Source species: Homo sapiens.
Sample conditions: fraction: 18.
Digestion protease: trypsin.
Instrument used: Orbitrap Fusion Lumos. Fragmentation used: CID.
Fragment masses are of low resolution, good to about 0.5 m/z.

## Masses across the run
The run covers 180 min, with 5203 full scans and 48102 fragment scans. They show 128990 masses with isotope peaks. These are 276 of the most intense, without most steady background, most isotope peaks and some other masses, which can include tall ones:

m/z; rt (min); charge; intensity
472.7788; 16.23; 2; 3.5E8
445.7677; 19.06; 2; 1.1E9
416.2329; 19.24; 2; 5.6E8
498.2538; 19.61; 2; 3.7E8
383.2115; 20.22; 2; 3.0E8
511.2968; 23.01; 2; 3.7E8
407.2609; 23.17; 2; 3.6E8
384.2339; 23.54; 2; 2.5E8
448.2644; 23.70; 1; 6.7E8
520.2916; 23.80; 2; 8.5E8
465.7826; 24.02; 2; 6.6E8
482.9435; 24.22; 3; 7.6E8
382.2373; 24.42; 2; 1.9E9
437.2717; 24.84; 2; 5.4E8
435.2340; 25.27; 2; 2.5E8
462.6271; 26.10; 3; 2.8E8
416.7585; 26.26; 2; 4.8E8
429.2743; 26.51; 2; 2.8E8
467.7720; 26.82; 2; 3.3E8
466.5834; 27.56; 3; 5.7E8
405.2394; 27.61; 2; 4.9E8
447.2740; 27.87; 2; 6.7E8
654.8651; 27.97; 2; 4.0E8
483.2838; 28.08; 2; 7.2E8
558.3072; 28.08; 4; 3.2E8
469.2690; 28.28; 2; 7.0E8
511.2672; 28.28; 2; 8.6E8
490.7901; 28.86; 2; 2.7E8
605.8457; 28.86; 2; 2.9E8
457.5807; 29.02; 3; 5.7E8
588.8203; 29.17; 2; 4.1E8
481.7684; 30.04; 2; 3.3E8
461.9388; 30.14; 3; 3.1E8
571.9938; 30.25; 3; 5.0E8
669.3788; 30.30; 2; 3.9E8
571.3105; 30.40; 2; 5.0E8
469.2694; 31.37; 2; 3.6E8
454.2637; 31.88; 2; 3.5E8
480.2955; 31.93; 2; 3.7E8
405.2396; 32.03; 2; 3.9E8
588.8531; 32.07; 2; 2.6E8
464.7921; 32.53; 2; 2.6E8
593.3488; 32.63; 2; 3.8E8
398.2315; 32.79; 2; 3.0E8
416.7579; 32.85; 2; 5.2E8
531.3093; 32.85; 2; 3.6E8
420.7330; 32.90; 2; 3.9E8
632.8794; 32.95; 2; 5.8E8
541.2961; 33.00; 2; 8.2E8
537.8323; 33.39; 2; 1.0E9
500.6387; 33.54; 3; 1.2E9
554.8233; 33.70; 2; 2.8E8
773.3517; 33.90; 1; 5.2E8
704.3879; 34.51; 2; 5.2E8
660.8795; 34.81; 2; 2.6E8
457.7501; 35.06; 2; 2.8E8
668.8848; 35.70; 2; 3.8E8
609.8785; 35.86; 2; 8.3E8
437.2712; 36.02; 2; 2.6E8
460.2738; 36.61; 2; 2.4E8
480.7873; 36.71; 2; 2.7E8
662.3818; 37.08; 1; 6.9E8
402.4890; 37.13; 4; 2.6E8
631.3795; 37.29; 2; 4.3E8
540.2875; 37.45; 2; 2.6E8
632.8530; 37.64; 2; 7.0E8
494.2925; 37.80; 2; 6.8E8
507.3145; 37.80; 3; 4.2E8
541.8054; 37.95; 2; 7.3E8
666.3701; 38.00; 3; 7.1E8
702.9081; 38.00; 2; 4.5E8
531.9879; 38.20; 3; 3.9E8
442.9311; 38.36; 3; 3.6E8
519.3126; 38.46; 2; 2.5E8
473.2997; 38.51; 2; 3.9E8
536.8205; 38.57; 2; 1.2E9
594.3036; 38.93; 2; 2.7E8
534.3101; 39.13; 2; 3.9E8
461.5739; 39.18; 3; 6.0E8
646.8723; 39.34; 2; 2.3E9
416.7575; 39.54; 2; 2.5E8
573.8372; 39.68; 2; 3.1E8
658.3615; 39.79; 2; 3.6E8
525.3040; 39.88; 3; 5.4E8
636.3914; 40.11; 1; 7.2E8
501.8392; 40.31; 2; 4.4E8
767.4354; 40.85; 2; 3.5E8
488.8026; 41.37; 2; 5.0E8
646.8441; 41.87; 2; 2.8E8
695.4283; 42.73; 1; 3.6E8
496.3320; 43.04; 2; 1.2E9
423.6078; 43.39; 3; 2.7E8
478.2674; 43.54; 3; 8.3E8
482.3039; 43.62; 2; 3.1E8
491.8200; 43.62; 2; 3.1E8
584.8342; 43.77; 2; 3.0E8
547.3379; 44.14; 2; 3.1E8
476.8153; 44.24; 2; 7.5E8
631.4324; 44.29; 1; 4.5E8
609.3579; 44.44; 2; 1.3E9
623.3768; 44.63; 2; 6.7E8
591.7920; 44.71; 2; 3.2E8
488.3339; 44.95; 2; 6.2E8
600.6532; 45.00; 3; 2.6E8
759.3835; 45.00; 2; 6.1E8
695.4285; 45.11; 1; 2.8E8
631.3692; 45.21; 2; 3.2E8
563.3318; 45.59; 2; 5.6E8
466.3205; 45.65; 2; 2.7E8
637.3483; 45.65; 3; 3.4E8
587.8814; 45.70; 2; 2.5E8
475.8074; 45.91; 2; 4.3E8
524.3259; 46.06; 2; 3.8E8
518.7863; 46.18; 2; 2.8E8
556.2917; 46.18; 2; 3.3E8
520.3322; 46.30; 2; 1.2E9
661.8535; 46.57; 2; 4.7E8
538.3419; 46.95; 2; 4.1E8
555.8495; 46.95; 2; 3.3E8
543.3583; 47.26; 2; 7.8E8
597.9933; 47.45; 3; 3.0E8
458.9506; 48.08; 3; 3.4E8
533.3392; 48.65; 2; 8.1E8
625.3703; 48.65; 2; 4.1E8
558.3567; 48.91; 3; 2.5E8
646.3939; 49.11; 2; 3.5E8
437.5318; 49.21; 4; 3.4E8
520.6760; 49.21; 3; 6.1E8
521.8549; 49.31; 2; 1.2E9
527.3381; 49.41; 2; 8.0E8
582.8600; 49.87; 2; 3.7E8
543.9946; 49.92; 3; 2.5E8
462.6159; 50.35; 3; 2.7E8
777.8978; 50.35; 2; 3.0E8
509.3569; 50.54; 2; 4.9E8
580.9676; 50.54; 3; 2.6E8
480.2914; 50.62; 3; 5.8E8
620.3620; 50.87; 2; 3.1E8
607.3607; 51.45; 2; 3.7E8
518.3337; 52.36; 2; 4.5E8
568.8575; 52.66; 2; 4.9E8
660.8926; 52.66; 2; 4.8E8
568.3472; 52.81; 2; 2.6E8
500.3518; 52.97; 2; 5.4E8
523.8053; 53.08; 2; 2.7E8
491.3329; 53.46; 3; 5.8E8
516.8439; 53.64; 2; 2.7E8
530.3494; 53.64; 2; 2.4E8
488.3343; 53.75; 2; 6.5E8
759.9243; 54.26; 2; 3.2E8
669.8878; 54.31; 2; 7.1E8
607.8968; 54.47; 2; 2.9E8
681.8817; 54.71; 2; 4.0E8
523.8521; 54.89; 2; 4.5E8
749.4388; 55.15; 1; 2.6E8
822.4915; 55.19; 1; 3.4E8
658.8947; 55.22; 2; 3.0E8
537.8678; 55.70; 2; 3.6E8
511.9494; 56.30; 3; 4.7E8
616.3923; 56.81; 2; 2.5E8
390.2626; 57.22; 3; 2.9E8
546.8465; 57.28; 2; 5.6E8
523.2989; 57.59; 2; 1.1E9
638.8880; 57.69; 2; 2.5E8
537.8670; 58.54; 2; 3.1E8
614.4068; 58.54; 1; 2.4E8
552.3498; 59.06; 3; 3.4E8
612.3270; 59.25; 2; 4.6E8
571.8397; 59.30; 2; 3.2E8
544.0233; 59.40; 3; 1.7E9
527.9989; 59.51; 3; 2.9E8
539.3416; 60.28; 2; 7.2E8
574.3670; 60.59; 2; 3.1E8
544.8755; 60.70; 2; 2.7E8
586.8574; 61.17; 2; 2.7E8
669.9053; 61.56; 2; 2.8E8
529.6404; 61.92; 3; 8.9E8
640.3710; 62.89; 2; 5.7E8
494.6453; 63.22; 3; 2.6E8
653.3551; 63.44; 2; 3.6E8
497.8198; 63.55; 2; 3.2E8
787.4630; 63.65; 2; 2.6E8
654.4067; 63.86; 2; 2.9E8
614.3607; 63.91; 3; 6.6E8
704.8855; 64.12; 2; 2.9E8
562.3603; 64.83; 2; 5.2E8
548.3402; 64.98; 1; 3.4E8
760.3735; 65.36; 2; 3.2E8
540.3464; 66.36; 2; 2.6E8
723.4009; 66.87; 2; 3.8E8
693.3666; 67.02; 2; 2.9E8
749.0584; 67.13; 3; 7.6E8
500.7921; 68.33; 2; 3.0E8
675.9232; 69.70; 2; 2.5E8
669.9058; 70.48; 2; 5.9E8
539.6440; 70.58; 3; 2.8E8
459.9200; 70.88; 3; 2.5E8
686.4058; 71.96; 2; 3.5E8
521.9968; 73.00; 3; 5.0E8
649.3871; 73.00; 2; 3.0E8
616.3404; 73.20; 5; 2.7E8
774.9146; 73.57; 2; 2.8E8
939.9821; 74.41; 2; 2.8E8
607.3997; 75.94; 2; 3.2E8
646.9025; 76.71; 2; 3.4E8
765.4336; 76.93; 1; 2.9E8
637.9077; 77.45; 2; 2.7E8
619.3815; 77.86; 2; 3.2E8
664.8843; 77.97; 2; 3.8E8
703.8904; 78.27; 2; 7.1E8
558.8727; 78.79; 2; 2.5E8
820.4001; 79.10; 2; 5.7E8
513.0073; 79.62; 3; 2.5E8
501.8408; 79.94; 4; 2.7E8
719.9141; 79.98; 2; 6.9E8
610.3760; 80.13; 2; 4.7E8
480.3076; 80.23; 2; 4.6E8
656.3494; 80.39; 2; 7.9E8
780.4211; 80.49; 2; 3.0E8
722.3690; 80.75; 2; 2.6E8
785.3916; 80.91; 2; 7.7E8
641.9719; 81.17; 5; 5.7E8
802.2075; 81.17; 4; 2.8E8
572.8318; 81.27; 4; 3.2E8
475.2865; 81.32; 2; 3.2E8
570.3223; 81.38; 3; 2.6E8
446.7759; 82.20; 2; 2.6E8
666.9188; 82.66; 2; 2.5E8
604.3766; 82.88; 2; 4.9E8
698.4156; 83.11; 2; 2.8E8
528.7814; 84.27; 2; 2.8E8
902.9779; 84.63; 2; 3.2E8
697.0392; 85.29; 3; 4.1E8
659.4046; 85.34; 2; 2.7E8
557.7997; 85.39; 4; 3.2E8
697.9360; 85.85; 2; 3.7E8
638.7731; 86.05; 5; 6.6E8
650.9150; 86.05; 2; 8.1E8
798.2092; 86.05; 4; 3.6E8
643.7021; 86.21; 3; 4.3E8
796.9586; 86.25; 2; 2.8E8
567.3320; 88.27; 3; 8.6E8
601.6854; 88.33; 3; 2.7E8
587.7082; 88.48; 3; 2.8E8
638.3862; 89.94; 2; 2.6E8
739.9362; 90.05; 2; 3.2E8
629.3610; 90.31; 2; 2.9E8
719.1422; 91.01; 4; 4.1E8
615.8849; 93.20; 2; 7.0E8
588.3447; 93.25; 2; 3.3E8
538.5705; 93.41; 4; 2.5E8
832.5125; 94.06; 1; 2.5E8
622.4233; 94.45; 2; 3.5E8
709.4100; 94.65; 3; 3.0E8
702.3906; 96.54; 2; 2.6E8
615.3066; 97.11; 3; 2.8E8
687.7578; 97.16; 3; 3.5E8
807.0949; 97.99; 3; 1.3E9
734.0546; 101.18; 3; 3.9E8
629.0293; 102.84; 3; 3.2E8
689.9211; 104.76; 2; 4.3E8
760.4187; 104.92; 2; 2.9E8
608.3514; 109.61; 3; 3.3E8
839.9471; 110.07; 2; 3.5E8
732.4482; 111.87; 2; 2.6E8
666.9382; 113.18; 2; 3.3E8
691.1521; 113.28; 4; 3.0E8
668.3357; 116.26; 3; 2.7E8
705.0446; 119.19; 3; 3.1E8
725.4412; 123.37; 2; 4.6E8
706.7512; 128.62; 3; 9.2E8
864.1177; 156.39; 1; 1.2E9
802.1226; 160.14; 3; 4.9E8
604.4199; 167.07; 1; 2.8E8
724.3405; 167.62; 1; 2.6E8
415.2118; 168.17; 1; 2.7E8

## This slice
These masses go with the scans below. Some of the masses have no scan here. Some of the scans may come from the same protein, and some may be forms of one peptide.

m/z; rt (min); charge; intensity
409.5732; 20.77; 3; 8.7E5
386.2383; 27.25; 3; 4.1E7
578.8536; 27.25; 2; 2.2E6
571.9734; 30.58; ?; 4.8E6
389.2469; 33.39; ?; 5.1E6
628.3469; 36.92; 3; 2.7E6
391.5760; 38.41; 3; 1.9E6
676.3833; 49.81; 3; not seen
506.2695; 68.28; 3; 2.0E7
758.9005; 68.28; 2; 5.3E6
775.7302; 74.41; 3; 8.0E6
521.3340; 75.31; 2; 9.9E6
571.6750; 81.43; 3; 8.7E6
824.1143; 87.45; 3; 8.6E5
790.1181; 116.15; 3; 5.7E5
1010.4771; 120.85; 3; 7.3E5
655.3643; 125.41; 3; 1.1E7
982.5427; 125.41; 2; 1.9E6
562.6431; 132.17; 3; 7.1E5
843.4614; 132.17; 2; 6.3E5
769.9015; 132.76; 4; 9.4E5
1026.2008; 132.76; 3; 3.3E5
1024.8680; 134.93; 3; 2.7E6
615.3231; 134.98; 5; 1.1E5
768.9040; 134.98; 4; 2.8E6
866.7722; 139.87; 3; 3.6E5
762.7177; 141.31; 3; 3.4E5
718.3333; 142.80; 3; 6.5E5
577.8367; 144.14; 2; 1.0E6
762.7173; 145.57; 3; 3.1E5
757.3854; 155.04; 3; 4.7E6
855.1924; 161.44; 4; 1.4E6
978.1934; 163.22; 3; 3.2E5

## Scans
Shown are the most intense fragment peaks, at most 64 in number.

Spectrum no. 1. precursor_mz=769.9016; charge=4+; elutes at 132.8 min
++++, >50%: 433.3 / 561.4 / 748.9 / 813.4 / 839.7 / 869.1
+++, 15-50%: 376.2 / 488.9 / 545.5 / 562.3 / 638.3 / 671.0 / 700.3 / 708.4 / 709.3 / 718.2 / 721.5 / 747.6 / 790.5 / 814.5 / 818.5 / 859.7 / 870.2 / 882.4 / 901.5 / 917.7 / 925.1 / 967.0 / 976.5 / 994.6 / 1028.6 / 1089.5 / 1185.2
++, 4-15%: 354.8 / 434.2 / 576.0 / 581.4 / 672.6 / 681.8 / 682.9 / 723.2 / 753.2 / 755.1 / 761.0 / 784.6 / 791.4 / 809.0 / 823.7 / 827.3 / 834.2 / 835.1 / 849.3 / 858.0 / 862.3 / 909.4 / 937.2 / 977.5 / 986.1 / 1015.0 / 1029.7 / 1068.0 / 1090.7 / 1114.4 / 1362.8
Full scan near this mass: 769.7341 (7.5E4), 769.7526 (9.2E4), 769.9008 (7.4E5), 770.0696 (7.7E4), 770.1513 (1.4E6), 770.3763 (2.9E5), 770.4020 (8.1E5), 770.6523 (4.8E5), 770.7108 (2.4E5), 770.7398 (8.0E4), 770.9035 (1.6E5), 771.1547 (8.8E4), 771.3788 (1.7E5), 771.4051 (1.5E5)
Match: [TMT6plex]-TQLGAIYIDASC[Carbamidomethyl]LTW[Trp->Kynurenin]EGQQFQGK[TMT6plex], probability 90%
Annotation:
y4(2+)	354.8
y1	376.2
y2	433.3
y2 isotope	434.2
b7(2+)	488.9
y3	561.4
y3 isotope	562.3
y8(2+)	576.0
y9(2+)	671.0
b11(2+)	681.8
b5	700.3
y4	708.4
y4 isotope	709.3
y10(2+)	721.5
b6	813.4
b6 isotope	814.5
b13(2+)	818.5
y12(2+)	858.0
b14(2+)	869.1
y13(2+)	901.5
y14(2+)	937.2
b7	976.5
b7 isotope	977.5
y15(2+)	994.6
b16(2+)	1028.6
b8	1089.5
b19(2+)	1185.2
b11	1362.8

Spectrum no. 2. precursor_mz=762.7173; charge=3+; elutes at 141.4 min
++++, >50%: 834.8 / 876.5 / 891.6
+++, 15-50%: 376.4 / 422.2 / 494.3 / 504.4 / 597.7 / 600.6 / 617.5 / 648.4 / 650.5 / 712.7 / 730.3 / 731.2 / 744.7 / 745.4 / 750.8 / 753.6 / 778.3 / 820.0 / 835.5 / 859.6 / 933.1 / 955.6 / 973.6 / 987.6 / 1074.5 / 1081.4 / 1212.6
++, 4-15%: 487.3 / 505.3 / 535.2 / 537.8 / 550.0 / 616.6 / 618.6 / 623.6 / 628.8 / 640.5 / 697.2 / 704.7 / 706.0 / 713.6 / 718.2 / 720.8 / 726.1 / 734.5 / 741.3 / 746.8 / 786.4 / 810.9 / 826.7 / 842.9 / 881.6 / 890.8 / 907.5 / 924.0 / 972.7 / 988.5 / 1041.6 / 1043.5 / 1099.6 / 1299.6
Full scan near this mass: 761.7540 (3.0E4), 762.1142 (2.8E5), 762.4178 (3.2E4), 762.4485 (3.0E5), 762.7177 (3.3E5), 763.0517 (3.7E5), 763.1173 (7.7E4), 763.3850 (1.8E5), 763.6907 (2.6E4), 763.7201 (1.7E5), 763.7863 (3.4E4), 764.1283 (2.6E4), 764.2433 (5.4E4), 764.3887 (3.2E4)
Match: [TMT6plex]-M[Oxidation]LMEDFSLSPEIILSC[Carbamidomethyl]R, probability 65%; else [TMT6plex]-MLM[Oxidation]EDFSLSPEIILSC[Carbamidomethyl]R, probability 35%
Annotation for the leading candidate:
y3	422.2
y8(2+)	494.3
y4	535.2
y9(2+)	537.8
b8-18(2+)	597.7
y5	648.4
b9(2+)	650.5
b12(2+)	820.0
b13(2+)	876.5
b14(2+)	933.1
y16(2+)	955.6
y8	987.6
y8 isotope	988.5
y9	1074.5
b7	1099.6
b8	1212.6
b9	1299.6

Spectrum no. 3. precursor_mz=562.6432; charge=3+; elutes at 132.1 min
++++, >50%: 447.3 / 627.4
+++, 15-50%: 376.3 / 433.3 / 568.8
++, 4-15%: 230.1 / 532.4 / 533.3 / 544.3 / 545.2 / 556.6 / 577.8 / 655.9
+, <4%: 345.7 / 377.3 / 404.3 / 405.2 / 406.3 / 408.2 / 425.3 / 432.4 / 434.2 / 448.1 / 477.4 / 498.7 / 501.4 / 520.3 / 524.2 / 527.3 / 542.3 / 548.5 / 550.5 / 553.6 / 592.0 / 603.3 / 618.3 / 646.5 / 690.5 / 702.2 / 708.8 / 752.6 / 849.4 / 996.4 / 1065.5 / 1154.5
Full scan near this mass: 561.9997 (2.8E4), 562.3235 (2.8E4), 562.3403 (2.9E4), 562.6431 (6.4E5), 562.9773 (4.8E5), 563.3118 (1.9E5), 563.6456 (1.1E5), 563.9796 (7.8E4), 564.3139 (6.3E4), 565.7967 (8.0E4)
Match: [TMT6plex]-DLEDFFSAVGK[TMT6plex], probability 99%
Annotation:
y1	376.3
y1 isotope	377.3
y2	433.3
y2 isotope	434.2
b6(2+)	498.7
y3	532.4
b7(2+)	542.3
b8-18(2+)	568.8
b8(2+)	577.8
b9(2+)	627.4
b10(2+)	655.9
y5	690.5
b5	849.4
b8	1154.5

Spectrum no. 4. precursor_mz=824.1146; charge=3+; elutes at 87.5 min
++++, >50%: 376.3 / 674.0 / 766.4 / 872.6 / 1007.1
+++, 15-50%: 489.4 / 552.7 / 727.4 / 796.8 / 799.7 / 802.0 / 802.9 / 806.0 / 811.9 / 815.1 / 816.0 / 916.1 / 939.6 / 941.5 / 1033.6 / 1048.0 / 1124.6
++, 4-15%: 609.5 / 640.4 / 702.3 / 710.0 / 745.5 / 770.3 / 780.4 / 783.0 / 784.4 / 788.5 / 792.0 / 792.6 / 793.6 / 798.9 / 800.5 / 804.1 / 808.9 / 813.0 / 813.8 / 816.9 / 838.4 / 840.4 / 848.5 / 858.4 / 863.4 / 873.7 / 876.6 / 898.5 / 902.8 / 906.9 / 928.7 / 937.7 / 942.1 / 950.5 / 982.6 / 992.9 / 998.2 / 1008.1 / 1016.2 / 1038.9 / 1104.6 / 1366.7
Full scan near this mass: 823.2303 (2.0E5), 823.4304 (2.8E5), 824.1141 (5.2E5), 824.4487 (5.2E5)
Match: [TMT6plex]-AK[TMT6plex]DDSELEGQVISC[Trioxidation]LK[TMT6plex], probability 90%
Annotation:
y1	376.3
y2	489.4
b7(2+)	609.5
y3	640.4
b8(2+)	674.0
b9(2+)	702.3
y4	727.4
a3	745.5
b10(2+)	766.4
y12-18(2+)	783.0
y12(2+)	792.0
b11(2+)	816.0
y5	840.4
b12-18(2+)	863.4
b12(2+)	872.6
b13(2+)	916.1
y6	939.6
b14-18(2+)	982.6
b15(2+)	1048.0
b6	1104.6
y8	1124.6
y10	1366.7

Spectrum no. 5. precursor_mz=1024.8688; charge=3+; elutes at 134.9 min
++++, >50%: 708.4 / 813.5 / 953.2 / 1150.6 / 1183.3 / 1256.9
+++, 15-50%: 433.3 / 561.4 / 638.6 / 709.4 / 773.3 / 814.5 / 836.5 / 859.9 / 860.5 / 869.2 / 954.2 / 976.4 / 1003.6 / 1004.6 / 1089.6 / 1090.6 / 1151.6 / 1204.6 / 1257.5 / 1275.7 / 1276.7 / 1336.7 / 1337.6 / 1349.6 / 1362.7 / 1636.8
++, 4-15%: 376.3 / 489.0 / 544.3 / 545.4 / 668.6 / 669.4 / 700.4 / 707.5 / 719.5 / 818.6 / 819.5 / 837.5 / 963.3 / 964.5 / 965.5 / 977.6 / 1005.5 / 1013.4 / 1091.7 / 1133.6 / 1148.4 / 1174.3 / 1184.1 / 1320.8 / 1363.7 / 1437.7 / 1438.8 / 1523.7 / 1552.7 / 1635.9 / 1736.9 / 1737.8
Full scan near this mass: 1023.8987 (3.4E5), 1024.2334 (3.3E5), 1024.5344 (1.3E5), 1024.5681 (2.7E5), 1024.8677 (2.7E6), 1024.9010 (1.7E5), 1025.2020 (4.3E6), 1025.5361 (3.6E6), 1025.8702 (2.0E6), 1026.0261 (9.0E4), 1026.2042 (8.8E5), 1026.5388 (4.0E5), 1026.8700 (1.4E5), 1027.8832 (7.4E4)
Compared with scan 1, this peptide measures about 3.99 Da lighter. Recurring here: that scan's b6, b7, b8, b14(2+), y1, y2, y3 and y4. Shifted by that mass, divided by the ion's charge: scan 1's b19(2+) to 1183.3, y10(2+) to 719.5.
Match: [TMT6plex]-TQLGAIYIDASC[Carbamidomethyl]LTWEGQQFQGK[TMT6plex], probability 99%
Annotation:
y1	376.3
y2	433.3
a3 or y3-17	544.3
b8(2+)	545.4
y3	561.4
b5	700.4
y4	708.4
y4 isotope	709.4
y10(2+)	719.5
b6	813.5
b6 isotope	814.5
b13(2+) or y5-18	818.6
y5	836.5
y5 isotope	837.5
b14(2+)	869.2
b15-18(2+)	953.2
y6	964.5
y6 isotope	965.5
b7	976.4
b7 isotope	977.6
y7-18	1003.6
b8	1089.6
b8 isotope	1090.6
y8-17	1133.6
y8	1150.6
y8 isotope	1151.6
b19(2+)	1183.3
b9	1204.6
b20(2+)	1256.9
b10	1275.7
b10 isotope	1276.7
b21(2+)	1320.8
y9	1336.7
y9 isotope	1337.6
b22(2+)	1349.6
b11 or y22-18(2+)	1362.7
y10	1437.7
y10 isotope	1438.8
b13	1635.9
b13 isotope	1636.8
b14	1736.9
b14 isotope	1737.8

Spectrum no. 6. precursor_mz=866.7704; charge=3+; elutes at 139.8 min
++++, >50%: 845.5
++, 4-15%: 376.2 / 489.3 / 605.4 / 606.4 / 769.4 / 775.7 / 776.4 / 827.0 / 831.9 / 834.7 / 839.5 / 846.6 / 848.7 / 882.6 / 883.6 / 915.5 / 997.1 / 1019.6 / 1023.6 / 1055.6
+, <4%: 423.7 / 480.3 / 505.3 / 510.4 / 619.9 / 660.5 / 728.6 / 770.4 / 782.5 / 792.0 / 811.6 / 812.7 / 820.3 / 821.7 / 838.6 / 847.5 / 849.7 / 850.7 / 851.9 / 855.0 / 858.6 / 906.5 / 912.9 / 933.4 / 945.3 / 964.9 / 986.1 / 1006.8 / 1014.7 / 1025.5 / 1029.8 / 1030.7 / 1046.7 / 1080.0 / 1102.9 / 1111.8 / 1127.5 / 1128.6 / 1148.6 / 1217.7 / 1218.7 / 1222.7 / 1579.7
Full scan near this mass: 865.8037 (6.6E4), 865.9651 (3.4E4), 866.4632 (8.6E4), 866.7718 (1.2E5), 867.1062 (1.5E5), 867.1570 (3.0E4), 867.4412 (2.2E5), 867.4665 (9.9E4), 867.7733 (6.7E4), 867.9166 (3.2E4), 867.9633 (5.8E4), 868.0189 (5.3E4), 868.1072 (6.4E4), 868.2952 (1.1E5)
Match: [TMT6plex]-SGDPM[Oxidation]ILSC[Carbamidomethyl]LMEHLYTEK[TMT6plex], probability 99%
Annotation:
y1	376.2
b3	489.3
y2	505.3
y6(2+)	510.4
y3	606.4
b10(2+)	660.5
y4	769.4
y4 isotope	770.4
y5	882.6
y5 isotope	883.6
b14(2+)	915.5
b15(2+)	997.1
y6	1019.6
y15(2+)	1055.6
y7	1148.6
b12	1579.7

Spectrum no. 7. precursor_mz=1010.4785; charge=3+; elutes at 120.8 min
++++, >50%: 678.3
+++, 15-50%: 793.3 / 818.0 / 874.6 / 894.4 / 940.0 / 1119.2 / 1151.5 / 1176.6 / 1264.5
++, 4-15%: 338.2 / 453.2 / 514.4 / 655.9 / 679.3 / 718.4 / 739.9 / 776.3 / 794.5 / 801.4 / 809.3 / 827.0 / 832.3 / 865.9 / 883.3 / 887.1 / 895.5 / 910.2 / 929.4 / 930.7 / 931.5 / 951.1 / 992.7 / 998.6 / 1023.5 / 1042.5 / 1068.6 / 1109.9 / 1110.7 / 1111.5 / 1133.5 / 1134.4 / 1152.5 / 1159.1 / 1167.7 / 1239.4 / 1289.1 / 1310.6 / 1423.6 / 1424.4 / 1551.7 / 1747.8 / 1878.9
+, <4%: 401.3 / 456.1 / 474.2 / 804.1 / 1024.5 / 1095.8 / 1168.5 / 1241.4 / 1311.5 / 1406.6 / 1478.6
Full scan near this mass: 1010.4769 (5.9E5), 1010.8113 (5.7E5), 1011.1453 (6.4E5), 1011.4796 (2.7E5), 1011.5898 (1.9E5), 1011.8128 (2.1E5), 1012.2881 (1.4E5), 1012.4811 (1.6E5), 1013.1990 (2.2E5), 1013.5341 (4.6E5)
Match: [TMT6plex]-GNLGM[Oxidation]NC[Trioxidation]QQALQTLIQETDPGADYR, probability 85%
Annotation:
y2	338.2
b2	401.3
y3	453.2
b3	514.4
y6	678.3
y6 isotope	679.3
b5	718.4
y13(2+)	739.9
y7	793.3
y14(2+)	804.1
b13-18(2+)	818.0
b13(2+)	827.0
b6	832.3
b14-18(2+)	874.6
b14(2+)	883.3
y16-18(2+)	887.1
y8	894.4
y8 isotope	895.5
b15(2+)	940.0
y17-18(2+)	951.1
y9	1023.5
y9 isotope	1024.5
b17(2+)	1068.6
b18-18(2+)	1109.9
b8	1111.5
b18(2+)	1119.2
y10-18	1133.5
y10-17	1134.4
y10	1151.5
y10 isotope	1152.5
b19-18(2+)	1167.7
b19(2+)	1176.6
y11	1264.5
b22(2+)	1289.1
b10	1310.6
b10 isotope	1311.5
b11-17	1406.6
b11	1423.6
b11 isotope	1424.4
y13	1478.6
b12	1551.7
b14-18	1747.8
b15	1878.9

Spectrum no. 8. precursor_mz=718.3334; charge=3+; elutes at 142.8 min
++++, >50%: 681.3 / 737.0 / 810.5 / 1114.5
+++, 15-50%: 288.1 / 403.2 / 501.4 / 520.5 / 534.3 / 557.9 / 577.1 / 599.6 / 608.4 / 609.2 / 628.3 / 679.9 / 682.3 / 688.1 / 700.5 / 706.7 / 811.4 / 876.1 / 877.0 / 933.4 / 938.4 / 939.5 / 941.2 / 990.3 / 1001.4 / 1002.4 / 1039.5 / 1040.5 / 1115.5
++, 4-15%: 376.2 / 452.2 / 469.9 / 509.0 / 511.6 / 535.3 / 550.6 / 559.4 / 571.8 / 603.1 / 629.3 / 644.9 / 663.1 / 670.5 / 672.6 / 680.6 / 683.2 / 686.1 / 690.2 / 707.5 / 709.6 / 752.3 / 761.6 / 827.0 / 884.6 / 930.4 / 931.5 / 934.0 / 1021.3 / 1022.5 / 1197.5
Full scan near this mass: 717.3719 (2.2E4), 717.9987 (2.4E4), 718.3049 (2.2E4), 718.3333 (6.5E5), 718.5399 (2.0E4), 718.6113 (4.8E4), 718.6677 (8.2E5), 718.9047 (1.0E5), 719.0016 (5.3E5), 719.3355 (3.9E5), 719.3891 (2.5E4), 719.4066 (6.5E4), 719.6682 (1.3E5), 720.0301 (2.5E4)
Match: [TMT6plex]-MLS[Phospho]SSDAITQEFMDLR, probability 40%; else [TMT6plex]-MLSS[Phospho]SDAITQEFMDLR, probability 35%; else [TMT6plex]-MLSSS[Phospho]DAITQEFMDLR, probability 20%
Annotation for the leading candidate:
y2	288.1
y3	403.2
y7(2+)	469.9
b8-98(2+)	509.0
y8(2+)	520.5
y4	534.3
y4 isotope	535.3
b8(2+)	557.9
b9-98(2+)	559.4
y9(2+)	577.1
b9(2+)	608.4
b10(2+)	672.6
y5	681.3
y5 isotope	682.3
p-98(3+)	686.1
b11-98(2+)	688.1
b11(2+)	737.0
b12-98(2+)	761.6
b12(2+) or y6	810.5
b13-98(2+)	827.0
b13(2+)	876.1
b14-98(2+)	884.6
b6	930.4
b14(2+)	933.4
y7	938.4
y7 isotope	939.5
b15-98(2+)	941.2
b7	1001.4
b7 isotope	1002.4
y8-17	1022.5
y8	1039.5
y8 isotope	1040.5
b8	1114.5
b8 isotope	1115.5

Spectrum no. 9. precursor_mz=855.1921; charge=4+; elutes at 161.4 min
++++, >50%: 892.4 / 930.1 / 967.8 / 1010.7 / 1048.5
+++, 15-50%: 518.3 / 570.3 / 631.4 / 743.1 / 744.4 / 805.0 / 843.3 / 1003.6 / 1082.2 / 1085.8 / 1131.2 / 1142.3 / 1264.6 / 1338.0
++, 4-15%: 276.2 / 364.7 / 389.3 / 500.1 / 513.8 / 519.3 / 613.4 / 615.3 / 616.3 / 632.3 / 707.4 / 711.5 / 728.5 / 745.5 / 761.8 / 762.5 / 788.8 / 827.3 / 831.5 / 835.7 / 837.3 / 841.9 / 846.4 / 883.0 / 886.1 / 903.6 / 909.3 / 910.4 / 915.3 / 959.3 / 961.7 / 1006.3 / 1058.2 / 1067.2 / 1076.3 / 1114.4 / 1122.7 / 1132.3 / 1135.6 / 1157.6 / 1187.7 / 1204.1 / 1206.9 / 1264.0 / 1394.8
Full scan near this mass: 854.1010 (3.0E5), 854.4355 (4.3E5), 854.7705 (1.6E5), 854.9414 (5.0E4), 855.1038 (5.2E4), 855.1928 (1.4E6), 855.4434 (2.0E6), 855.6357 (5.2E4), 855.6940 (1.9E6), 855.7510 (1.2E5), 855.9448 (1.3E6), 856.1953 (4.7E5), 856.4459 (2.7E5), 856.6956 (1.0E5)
Match: [TMT6plex]-EQQLQSTLQQAQGFHSEIEDFLLELTR, probability 99%
Annotation:
y2	276.2
y3	389.3
y4	518.3
y4 isotope	519.3
y5-18	613.4
b3	615.3
y5	631.4
y5 isotope	632.3
b4-17	711.5
b4	728.5
b11(2+)	743.1
y6	744.4
y6 isotope	745.5
b13(2+)	835.7
y15(2+)	903.6
b14(2+)	909.3
y16(2+)	967.8
y18-18(2+)	1058.2
y18(2+)	1067.2
b17(2+)	1085.8
y19(2+)	1131.2
y9	1135.6
b18(2+)	1142.3
b8	1157.6
y20(2+)	1187.7
b19(2+)	1206.9
b20(2+)	1264.0
b21(2+)	1338.0

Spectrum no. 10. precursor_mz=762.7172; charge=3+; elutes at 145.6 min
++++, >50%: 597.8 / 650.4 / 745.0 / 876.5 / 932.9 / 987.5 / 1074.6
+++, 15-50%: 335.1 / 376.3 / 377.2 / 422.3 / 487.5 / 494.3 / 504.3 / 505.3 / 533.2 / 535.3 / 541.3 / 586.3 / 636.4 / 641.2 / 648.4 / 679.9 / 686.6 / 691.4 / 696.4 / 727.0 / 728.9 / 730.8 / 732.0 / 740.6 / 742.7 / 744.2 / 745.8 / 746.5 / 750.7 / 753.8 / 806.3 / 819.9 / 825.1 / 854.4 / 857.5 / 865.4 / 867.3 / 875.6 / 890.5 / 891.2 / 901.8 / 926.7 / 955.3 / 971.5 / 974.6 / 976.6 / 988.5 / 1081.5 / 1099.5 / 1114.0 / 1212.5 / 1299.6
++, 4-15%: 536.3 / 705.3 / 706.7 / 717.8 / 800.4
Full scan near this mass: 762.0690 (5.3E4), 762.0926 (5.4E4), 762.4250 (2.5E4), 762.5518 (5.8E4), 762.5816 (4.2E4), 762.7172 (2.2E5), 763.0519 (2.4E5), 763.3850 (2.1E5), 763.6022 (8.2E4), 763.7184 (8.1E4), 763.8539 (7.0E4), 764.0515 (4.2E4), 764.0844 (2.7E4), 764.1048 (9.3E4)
Match: [TMT6plex]-M[Oxidation]LMEDFSLSPEIILSC[Carbamidomethyl]R, probability 55%; else [TMT6plex]-MLM[Oxidation]EDFSLSPEIILSC[Carbamidomethyl]R, probability 45%
Annotation for the leading candidate:
y2	335.1
y3	422.3
y8(2+)	494.3
y4	535.3
y4 isotope	536.3
b8-18(2+)	597.8
y5	648.4
b9(2+)	650.4
b12(2+)	819.9
b5	865.4
b13(2+)	876.5
y7	890.5
b14(2+)	932.9
b15(2+)	976.6
y8	987.5
y8 isotope	988.5
y9	1074.6
b7-18	1081.5
b7	1099.5
b8	1212.5
b9	1299.6

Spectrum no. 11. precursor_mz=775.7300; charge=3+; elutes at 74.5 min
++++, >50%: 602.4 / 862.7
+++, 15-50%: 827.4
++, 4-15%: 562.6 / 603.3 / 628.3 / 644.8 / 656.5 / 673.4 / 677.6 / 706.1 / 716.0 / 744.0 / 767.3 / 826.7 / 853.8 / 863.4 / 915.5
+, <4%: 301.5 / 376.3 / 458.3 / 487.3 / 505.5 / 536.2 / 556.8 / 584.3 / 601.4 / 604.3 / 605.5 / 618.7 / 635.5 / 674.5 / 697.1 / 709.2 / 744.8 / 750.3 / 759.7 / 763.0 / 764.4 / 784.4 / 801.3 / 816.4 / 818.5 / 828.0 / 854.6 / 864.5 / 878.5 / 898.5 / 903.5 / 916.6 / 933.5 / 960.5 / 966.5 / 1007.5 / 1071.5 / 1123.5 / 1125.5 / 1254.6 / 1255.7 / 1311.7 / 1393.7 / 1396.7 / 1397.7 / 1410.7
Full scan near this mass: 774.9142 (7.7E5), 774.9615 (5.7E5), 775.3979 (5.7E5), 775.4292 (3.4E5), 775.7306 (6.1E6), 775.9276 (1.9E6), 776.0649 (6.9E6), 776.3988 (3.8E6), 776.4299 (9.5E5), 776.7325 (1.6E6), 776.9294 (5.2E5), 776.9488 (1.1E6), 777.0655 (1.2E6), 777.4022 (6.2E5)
Match: [TMT6plex]-GALDTTDGYMGVNQAPEK[TMT6plex], probability 99%
Annotation:
y1	376.3
y6(2+)	458.3
y3	602.4
y3 isotope	603.3
b11(2+)	656.5
y4	673.4
b12(2+)	706.1
b14(2+)	827.4
b15-18(2+) or b15-17(2+)	853.8
b15(2+)	862.7
y6-17	898.5
b7	903.5
y6	915.5
y6 isotope	916.6
b8	960.5
b9	1123.5
b10	1254.6
b10 isotope	1255.7
b11	1311.7
b12	1410.7

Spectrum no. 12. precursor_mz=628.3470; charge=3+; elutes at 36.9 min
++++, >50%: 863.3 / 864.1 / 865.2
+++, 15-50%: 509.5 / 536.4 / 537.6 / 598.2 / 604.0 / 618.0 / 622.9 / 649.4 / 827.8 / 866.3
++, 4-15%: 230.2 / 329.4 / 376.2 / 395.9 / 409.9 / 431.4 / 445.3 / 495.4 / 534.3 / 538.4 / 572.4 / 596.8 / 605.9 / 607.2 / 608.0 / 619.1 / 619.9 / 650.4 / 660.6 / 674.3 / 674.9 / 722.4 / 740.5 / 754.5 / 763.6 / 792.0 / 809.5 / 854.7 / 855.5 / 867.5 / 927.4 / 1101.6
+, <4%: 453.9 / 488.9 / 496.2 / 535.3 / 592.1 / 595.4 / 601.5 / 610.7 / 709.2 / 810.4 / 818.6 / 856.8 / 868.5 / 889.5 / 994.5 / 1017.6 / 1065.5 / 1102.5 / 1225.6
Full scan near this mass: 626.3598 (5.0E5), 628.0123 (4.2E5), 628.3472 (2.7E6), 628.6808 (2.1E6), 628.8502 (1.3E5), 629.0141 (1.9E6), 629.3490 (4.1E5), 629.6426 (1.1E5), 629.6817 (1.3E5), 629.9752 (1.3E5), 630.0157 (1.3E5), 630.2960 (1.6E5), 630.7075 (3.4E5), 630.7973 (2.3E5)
Match: [TMT6plex]-AK[TMT6plex]C[Carbamidomethyl]AQGC[Carbamidomethyl]IC[Carbamidomethyl]K[TMT6plex], probability 99%
Annotation:
y1	376.2
b3(2+)	409.9
b4(2+)	445.3
b5(2+)	509.5
y2	536.4
b7(2+)	618.0
y3	649.4
y3 isotope	650.4
b8(2+)	674.3
b9(2+)	754.5
y9(2+)	792.0
y4	809.5
y4 isotope	810.4
b3	818.6
b4	889.5
y6	994.5
b5	1017.6
y7	1065.5
y8	1225.6

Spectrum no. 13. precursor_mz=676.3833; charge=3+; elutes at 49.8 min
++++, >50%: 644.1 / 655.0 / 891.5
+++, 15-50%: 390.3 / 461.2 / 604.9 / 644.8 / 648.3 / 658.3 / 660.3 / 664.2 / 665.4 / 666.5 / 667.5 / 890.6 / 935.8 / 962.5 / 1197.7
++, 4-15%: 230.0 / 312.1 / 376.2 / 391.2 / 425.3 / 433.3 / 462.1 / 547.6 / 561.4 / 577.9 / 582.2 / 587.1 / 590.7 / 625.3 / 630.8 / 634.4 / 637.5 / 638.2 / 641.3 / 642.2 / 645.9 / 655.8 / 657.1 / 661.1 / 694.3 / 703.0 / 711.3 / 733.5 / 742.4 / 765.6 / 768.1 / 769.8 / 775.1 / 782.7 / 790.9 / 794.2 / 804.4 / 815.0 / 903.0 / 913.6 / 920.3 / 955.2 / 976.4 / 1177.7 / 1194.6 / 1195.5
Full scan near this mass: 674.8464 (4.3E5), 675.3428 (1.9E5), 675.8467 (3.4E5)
Match: not identified

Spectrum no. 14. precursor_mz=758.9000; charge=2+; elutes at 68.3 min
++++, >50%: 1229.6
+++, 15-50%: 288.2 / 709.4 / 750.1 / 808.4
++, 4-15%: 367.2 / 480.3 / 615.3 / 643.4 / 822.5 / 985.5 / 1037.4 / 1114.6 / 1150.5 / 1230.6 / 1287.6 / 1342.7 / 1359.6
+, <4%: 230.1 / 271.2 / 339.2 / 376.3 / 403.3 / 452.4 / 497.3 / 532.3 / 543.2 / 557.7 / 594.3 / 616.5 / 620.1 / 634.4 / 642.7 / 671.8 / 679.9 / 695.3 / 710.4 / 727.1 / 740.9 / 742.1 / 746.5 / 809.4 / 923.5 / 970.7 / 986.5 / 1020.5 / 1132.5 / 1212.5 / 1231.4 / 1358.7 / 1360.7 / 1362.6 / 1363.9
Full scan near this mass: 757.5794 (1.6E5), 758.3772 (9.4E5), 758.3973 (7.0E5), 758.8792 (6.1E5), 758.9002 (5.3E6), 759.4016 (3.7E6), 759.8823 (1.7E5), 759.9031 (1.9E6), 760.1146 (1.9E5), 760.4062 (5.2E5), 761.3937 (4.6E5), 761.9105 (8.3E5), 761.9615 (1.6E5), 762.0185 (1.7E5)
Match: [TMT6plex]-HINDLYEDLR, probability 99%
Annotation:
y2-17	271.2
y2	288.2
a1	339.2
b1	367.2
y3	403.3
b2	480.3
y4	532.3
b3	594.3
b8(2+)	615.3
b4	709.4
b4 isotope	710.4
p-18(2+)	750.1
y6	808.4
y6 isotope	809.4
b5	822.5
y7	923.5
b6	985.5
b6 isotope	986.5
y8-17	1020.5
y8	1037.4
b7	1114.6
y9-18	1132.5
y9	1150.5
b8-17	1212.5
b8	1229.6
b8 isotope	1230.6
b9	1342.7

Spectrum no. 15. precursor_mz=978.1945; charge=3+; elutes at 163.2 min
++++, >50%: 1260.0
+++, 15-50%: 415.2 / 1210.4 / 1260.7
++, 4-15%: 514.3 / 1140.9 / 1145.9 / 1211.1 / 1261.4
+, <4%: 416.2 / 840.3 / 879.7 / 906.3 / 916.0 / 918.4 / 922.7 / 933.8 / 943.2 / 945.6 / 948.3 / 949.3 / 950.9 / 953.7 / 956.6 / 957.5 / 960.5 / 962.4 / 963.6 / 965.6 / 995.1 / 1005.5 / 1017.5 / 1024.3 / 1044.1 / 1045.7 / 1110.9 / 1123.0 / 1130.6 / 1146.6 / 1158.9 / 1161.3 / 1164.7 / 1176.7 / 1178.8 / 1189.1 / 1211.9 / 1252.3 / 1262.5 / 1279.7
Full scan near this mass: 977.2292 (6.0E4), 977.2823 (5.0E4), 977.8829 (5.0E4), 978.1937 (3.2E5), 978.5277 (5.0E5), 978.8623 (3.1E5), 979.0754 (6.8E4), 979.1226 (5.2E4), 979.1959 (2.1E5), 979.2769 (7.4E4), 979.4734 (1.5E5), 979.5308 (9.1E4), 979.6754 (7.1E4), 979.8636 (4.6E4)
Match: [TMT6plex]-GPVVPAFALWDGELLTHSGLEVPEGL, probability 60%
Annotation:
y4	415.2
y4 isotope	416.2
y5	514.3
b20(2+)	1145.9
b21(2+)	1210.4
b22(2+)	1260.0

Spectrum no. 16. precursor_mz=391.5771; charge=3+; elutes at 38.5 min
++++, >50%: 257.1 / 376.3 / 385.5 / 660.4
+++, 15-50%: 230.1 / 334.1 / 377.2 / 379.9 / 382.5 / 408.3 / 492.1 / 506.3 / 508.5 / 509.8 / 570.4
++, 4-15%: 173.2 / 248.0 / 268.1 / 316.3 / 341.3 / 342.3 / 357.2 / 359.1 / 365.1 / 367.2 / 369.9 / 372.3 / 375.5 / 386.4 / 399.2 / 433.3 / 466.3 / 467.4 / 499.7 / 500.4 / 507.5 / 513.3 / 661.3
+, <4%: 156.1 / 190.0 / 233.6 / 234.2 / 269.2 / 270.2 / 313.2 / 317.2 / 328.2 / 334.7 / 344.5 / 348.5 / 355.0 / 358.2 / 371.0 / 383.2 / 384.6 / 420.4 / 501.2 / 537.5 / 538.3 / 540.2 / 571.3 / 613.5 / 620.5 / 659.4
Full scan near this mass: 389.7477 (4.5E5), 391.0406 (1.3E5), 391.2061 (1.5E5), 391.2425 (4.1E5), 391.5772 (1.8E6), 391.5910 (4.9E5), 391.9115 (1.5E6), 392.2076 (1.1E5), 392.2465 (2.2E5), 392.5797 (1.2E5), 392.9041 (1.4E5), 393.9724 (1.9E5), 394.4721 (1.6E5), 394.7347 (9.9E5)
Match: unidentified

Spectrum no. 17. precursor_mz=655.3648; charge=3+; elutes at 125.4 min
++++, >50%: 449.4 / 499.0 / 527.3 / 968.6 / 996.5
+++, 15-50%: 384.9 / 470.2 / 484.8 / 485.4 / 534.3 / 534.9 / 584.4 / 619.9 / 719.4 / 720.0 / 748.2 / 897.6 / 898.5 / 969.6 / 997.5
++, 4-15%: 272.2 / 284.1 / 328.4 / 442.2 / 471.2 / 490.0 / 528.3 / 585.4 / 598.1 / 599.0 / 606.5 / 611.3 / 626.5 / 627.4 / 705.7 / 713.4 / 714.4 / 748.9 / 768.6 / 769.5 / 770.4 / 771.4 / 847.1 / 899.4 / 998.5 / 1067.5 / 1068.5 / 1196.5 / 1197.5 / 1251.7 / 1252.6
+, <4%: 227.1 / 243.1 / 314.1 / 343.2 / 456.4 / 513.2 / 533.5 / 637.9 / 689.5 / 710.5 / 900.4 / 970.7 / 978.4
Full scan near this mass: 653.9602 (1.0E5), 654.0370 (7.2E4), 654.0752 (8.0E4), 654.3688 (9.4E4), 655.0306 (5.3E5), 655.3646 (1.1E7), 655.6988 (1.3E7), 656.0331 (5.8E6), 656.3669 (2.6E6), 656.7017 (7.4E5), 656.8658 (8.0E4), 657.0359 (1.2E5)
Match: [TMT6plex]-LLQALEAPEGWGPTPR, probability 99%
Annotation:
y2	272.2
b1	343.2
b5(2+)	384.9
b2	456.4
y4	470.2
y4 isotope	471.2
b7(2+)	484.8
y9(2+)	499.0
y5	527.3
y5 isotope	528.3
b8(2+)	533.5
y10(2+)	534.3
b3	584.4
b3 isotope	585.4
b10(2+)	626.5
b11-18(2+)	710.5
y6	713.4
y6 isotope	714.4
b11(2+)	719.4
b12(2+)	748.2
b5	768.6
b5 isotope	769.5
y7	770.4
y7 isotope	771.4
b14(2+)	847.1
b6	897.6
b6 isotope	898.5
b7	968.6
b7 isotope	969.6
y9-18	978.4
y9	996.5
y9 isotope	997.5
y10	1067.5
y10 isotope	1068.5
y11	1196.5
b10	1251.7

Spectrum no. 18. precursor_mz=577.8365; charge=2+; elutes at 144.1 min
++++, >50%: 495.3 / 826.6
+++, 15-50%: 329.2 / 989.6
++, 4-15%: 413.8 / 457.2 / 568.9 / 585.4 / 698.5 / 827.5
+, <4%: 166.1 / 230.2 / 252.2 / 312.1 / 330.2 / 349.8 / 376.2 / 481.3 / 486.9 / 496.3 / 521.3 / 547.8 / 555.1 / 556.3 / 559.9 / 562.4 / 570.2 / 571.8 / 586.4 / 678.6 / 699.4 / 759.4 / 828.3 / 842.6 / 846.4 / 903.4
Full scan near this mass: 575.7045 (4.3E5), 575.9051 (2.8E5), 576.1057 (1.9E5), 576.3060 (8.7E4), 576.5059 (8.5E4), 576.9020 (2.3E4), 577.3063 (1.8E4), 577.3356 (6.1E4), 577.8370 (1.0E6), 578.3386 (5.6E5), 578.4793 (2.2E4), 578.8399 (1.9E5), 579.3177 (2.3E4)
Match: [TMT6plex]-LLELQYF, probability 99%
Annotation:
y1	166.1
y2	329.2
y3	457.2
p-18(2+)	568.9
y4	570.2
b3	585.4
b3 isotope	586.4
b4	698.5
b5	826.6
b5 isotope	827.5
b6	989.6

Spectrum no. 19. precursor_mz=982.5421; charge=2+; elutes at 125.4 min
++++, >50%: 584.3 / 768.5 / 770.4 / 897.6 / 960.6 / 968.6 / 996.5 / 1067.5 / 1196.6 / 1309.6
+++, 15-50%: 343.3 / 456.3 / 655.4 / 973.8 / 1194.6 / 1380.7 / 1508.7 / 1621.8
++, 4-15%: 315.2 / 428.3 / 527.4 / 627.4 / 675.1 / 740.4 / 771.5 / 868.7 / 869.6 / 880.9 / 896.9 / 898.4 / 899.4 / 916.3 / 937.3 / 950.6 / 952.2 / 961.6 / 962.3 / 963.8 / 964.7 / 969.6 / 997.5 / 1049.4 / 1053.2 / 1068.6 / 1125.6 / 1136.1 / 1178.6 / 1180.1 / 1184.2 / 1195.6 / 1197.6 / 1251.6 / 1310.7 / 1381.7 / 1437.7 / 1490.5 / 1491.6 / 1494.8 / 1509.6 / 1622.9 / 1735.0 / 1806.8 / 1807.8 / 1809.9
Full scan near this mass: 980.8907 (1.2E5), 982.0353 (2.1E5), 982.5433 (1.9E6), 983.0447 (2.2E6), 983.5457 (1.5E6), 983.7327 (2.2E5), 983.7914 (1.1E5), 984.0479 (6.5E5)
The same neutral mass as scan 17, at another charge and at about the same time. Recurring here: that scan's b6, b7, b10, y5, y7, y9, y10 and y11.
Match: [TMT6plex]-LLQALEAPEGWGPTPR, probability 99%
Annotation:
a1	315.2
b1	343.3
a2	428.3
b2	456.3
y5	527.4
b3	584.3
a4	627.4
b4	655.4
a5	740.4
b5	768.5
y7	770.4
y7 isotope	771.5
b6	897.6
b6 isotope	898.4
b7-18	950.6
b7	968.6
b7 isotope	969.6
p-18(2+)	973.8
y9	996.5
y9 isotope	997.5
y10-18	1049.4
y10	1067.5
y10 isotope	1068.6
y11-18	1178.6
b9	1194.6
b9 isotope	1195.6
y11	1196.6
y11 isotope	1197.6
b10	1251.6
y12	1309.6
y12 isotope	1310.7
y13	1380.7
y13 isotope	1381.7
b11	1437.7
y14-17	1491.6
b12	1494.8
y14	1508.7
y14 isotope	1509.6
y15	1621.8
y15 isotope	1622.9

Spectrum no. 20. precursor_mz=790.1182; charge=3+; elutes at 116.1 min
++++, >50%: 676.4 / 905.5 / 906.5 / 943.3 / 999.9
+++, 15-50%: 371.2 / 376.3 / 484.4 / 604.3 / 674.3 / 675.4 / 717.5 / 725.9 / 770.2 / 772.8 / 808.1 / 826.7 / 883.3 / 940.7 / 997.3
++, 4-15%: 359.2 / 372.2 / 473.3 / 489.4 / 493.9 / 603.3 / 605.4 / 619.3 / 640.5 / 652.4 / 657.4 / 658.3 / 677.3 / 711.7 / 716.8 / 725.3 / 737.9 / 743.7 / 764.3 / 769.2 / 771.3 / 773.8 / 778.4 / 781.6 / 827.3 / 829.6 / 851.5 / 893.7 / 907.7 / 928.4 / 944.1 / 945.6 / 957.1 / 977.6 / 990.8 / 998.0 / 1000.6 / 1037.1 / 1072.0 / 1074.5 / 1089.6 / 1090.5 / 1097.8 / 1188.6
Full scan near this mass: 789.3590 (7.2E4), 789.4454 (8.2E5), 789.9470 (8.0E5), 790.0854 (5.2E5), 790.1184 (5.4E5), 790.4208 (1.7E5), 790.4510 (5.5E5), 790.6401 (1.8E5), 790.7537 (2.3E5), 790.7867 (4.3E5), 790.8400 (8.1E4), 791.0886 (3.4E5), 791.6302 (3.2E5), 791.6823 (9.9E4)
Match: [TMT6plex]-TLLGPAYGSPIEQTQVLPVR, probability 90%
Annotation:
y3	371.2
y3 isotope	372.2
y4	484.4
y11(2+)	640.5
b13-18(2+)	770.2
y15(2+) or b14(2+)	829.6
b15(2+)	893.7
y17(2+)	906.5
y8	940.7
b16(2+)	943.3
b7	945.6
b17-18(2+)	990.8
b17(2+)	999.9
b9	1089.6
b19(2+)	1097.8

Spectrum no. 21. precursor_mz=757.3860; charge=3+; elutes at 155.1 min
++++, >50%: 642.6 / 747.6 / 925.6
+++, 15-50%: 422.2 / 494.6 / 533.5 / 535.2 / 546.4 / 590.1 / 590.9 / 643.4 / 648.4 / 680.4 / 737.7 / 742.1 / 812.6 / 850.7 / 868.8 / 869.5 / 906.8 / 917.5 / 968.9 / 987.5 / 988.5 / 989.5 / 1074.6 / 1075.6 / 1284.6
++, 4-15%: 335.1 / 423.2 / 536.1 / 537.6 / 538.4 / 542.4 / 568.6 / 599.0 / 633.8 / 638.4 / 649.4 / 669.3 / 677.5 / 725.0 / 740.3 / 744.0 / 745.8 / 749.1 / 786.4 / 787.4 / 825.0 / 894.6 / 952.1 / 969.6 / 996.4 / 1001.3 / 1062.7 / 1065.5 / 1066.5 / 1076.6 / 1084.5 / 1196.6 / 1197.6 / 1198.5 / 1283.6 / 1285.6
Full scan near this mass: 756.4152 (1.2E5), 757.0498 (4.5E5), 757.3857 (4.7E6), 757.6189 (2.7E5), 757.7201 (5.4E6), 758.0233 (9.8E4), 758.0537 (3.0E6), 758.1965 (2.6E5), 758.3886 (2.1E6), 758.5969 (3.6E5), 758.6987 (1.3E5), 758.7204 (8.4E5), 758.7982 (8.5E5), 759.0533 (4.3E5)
Match: [TMT6plex]-MLMEDFSLSPEIILSC[Carbamidomethyl]R, probability 90%
Annotation:
y2	335.1
y3	422.2
y3 isotope	423.2
y8(2+)	494.6
y4	535.2
y9(2+)	537.6
b8-18(2+)	590.1
b8(2+)	599.0
b9(2+)	642.6
y5	648.4
b13(2+)	868.8
b15(2+)	968.9
y8	987.5
b6	996.4
b7-18	1065.5
y9	1074.6
b8	1196.6
b9	1283.6

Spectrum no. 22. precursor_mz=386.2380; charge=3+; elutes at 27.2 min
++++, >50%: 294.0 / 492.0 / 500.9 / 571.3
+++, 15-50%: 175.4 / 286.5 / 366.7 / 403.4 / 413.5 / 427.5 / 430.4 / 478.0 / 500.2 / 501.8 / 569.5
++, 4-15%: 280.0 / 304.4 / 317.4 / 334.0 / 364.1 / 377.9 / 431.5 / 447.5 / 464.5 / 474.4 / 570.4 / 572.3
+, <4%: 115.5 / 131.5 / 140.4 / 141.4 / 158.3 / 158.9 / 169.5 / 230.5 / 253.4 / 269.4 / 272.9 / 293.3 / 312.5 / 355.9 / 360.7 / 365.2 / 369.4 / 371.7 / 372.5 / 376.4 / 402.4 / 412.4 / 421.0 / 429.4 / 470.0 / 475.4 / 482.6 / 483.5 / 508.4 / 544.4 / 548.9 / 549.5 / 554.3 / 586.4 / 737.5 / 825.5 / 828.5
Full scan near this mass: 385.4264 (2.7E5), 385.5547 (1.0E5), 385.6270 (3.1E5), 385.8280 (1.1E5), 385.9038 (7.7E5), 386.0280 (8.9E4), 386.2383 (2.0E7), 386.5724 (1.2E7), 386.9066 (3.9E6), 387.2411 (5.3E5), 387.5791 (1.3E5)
Match: [TMT6plex]-SLRPAVER, probability 99%
Annotation:
y1-17	158.3
y1	175.4
y5(2+)	286.5
b3(2+)	294.0
y2	304.4
b1	317.4
b5(2+)	377.9
a2	402.4
y3	403.4
y7(2+)	421.0
b6(2+)	427.5
b2	430.4
b2 isotope	431.5
y4	474.4
y4 isotope	475.4
b7(2+)	492.0
b3-17	569.5
b3-17 isotope	570.4
y5	571.3
y5 isotope	572.3
b3	586.4

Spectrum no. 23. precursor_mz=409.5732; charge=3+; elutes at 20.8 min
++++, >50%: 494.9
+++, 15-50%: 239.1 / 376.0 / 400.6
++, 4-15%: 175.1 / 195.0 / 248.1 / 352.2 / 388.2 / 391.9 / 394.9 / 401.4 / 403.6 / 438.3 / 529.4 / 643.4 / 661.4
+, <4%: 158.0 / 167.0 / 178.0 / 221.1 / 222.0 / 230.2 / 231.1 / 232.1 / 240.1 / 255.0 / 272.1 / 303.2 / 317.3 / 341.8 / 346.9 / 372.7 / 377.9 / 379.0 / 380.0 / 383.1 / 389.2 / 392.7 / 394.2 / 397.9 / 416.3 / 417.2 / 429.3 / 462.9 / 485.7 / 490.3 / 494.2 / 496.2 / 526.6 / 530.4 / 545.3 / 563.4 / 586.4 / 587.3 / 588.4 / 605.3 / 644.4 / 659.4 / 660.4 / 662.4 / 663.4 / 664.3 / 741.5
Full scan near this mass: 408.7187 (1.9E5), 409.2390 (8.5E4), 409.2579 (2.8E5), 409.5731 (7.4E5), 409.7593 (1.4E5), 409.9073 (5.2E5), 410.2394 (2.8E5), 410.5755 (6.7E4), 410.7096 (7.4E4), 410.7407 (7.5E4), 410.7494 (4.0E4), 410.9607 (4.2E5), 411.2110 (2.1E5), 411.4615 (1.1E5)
Match: none found

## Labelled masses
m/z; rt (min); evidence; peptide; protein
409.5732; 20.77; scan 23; unknown; -
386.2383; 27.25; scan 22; [TMT6plex]-SLRPAVER; MACF1
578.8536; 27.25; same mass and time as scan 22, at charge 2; [TMT6plex]-SLRPAVER; MACF1
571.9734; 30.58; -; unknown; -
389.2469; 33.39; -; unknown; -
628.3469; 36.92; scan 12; [TMT6plex]-AK[TMT6plex]C[Carbamidomethyl]AQGC[Carbamidomethyl]IC[Carbamidomethyl]K[TMT6plex]; MT2A (or a close relative)
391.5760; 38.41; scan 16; unknown; -
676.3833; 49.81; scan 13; unknown; -
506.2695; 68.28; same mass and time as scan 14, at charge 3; [TMT6plex]-HINDLYEDLR; MACF1
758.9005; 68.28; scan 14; [TMT6plex]-HINDLYEDLR; MACF1
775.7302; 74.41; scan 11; [TMT6plex]-GALDTTDGYMGVNQAPEK[TMT6plex]; MACF1
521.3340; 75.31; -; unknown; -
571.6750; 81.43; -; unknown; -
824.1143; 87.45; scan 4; [TMT6plex]-AK[TMT6plex]DDSELEGQVISC[Trioxidation]LK[TMT6plex]; GLG1
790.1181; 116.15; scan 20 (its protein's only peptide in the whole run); [TMT6plex]-TLLGPAYGSPIEQTQVLPVR; CFAP251 (rests on one peptide)
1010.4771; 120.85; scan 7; [TMT6plex]-GNLGM[Oxidation]NC[Trioxidation]QQALQTLIQETDPGADYR; GLG1
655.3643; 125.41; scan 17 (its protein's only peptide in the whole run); [TMT6plex]-LLQALEAPEGWGPTPR; TNFRSF6B (rests on one peptide)
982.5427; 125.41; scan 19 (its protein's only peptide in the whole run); [TMT6plex]-LLQALEAPEGWGPTPR; TNFRSF6B (rests on one peptide)
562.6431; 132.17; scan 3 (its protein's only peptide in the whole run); [TMT6plex]-DLEDFFSAVGK[TMT6plex]; RBM23 (rests on one peptide)
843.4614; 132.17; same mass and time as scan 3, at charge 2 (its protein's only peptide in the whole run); [TMT6plex]-DLEDFFSAVGK[TMT6plex]; RBM23 (rests on one peptide)
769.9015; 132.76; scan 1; [TMT6plex]-TQLGAIYIDASC[Carbamidomethyl]LTW[Trp->Kynurenin]EGQQFQGK[TMT6plex]; NUTF2
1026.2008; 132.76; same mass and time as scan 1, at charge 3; [TMT6plex]-TQLGAIYIDASC[Carbamidomethyl]LTW[Trp->Kynurenin]EGQQFQGK[TMT6plex]; NUTF2
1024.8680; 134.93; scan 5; [TMT6plex]-TQLGAIYIDASC[Carbamidomethyl]LTWEGQQFQGK[TMT6plex]; NUTF2
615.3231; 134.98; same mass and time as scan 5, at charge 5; [TMT6plex]-TQLGAIYIDASC[Carbamidomethyl]LTWEGQQFQGK[TMT6plex]; NUTF2
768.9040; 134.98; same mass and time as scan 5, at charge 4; [TMT6plex]-TQLGAIYIDASC[Carbamidomethyl]LTWEGQQFQGK[TMT6plex]; NUTF2
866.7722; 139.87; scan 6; [TMT6plex]-SGDPM[Oxidation]ILSC[Carbamidomethyl]LMEHLYTEK[TMT6plex]; GLG1
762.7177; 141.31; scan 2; [TMT6plex]-M[Oxidation]LMEDFSLSPEIILSC[Carbamidomethyl]R (site uncertain); GLG1
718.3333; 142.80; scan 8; [TMT6plex]-MLS[Phospho]SSDAITQEFMDLR (site uncertain); MACF1
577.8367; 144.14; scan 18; [TMT6plex]-LLELQYF; GLG1
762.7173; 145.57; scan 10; [TMT6plex]-M[Oxidation]LMEDFSLSPEIILSC[Carbamidomethyl]R (site uncertain); GLG1
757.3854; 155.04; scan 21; [TMT6plex]-MLMEDFSLSPEIILSC[Carbamidomethyl]R; GLG1
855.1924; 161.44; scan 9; [TMT6plex]-EQQLQSTLQQAQGFHSEIEDFLLELTR; MACF1
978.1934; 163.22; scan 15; [TMT6plex]-GPVVPAFALWDGELLTHSGLEVPEGL (uncertain); SPRYD4, if the peptide is right

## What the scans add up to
- Scans 2, 4, 6, 7, 10, 18 and 21: 5 peptides of Golgi apparatus protein 1 (GLG1, Q92896). These scans cover residues 429-445, 474-498, 520-537, 546-552 and 957-972 of its 1179 residues.
- Scans 8, 9, 11, 14 and 22: 5 peptides of Microtubule-actin cross-linking factor 1, isoforms 1/2/3/4/5 (MACF1, Q9UPN3). These scans cover residues 98-107, 418-425, 1374-1389, 3787-3804 and 6324-6350 of its 7388 residues.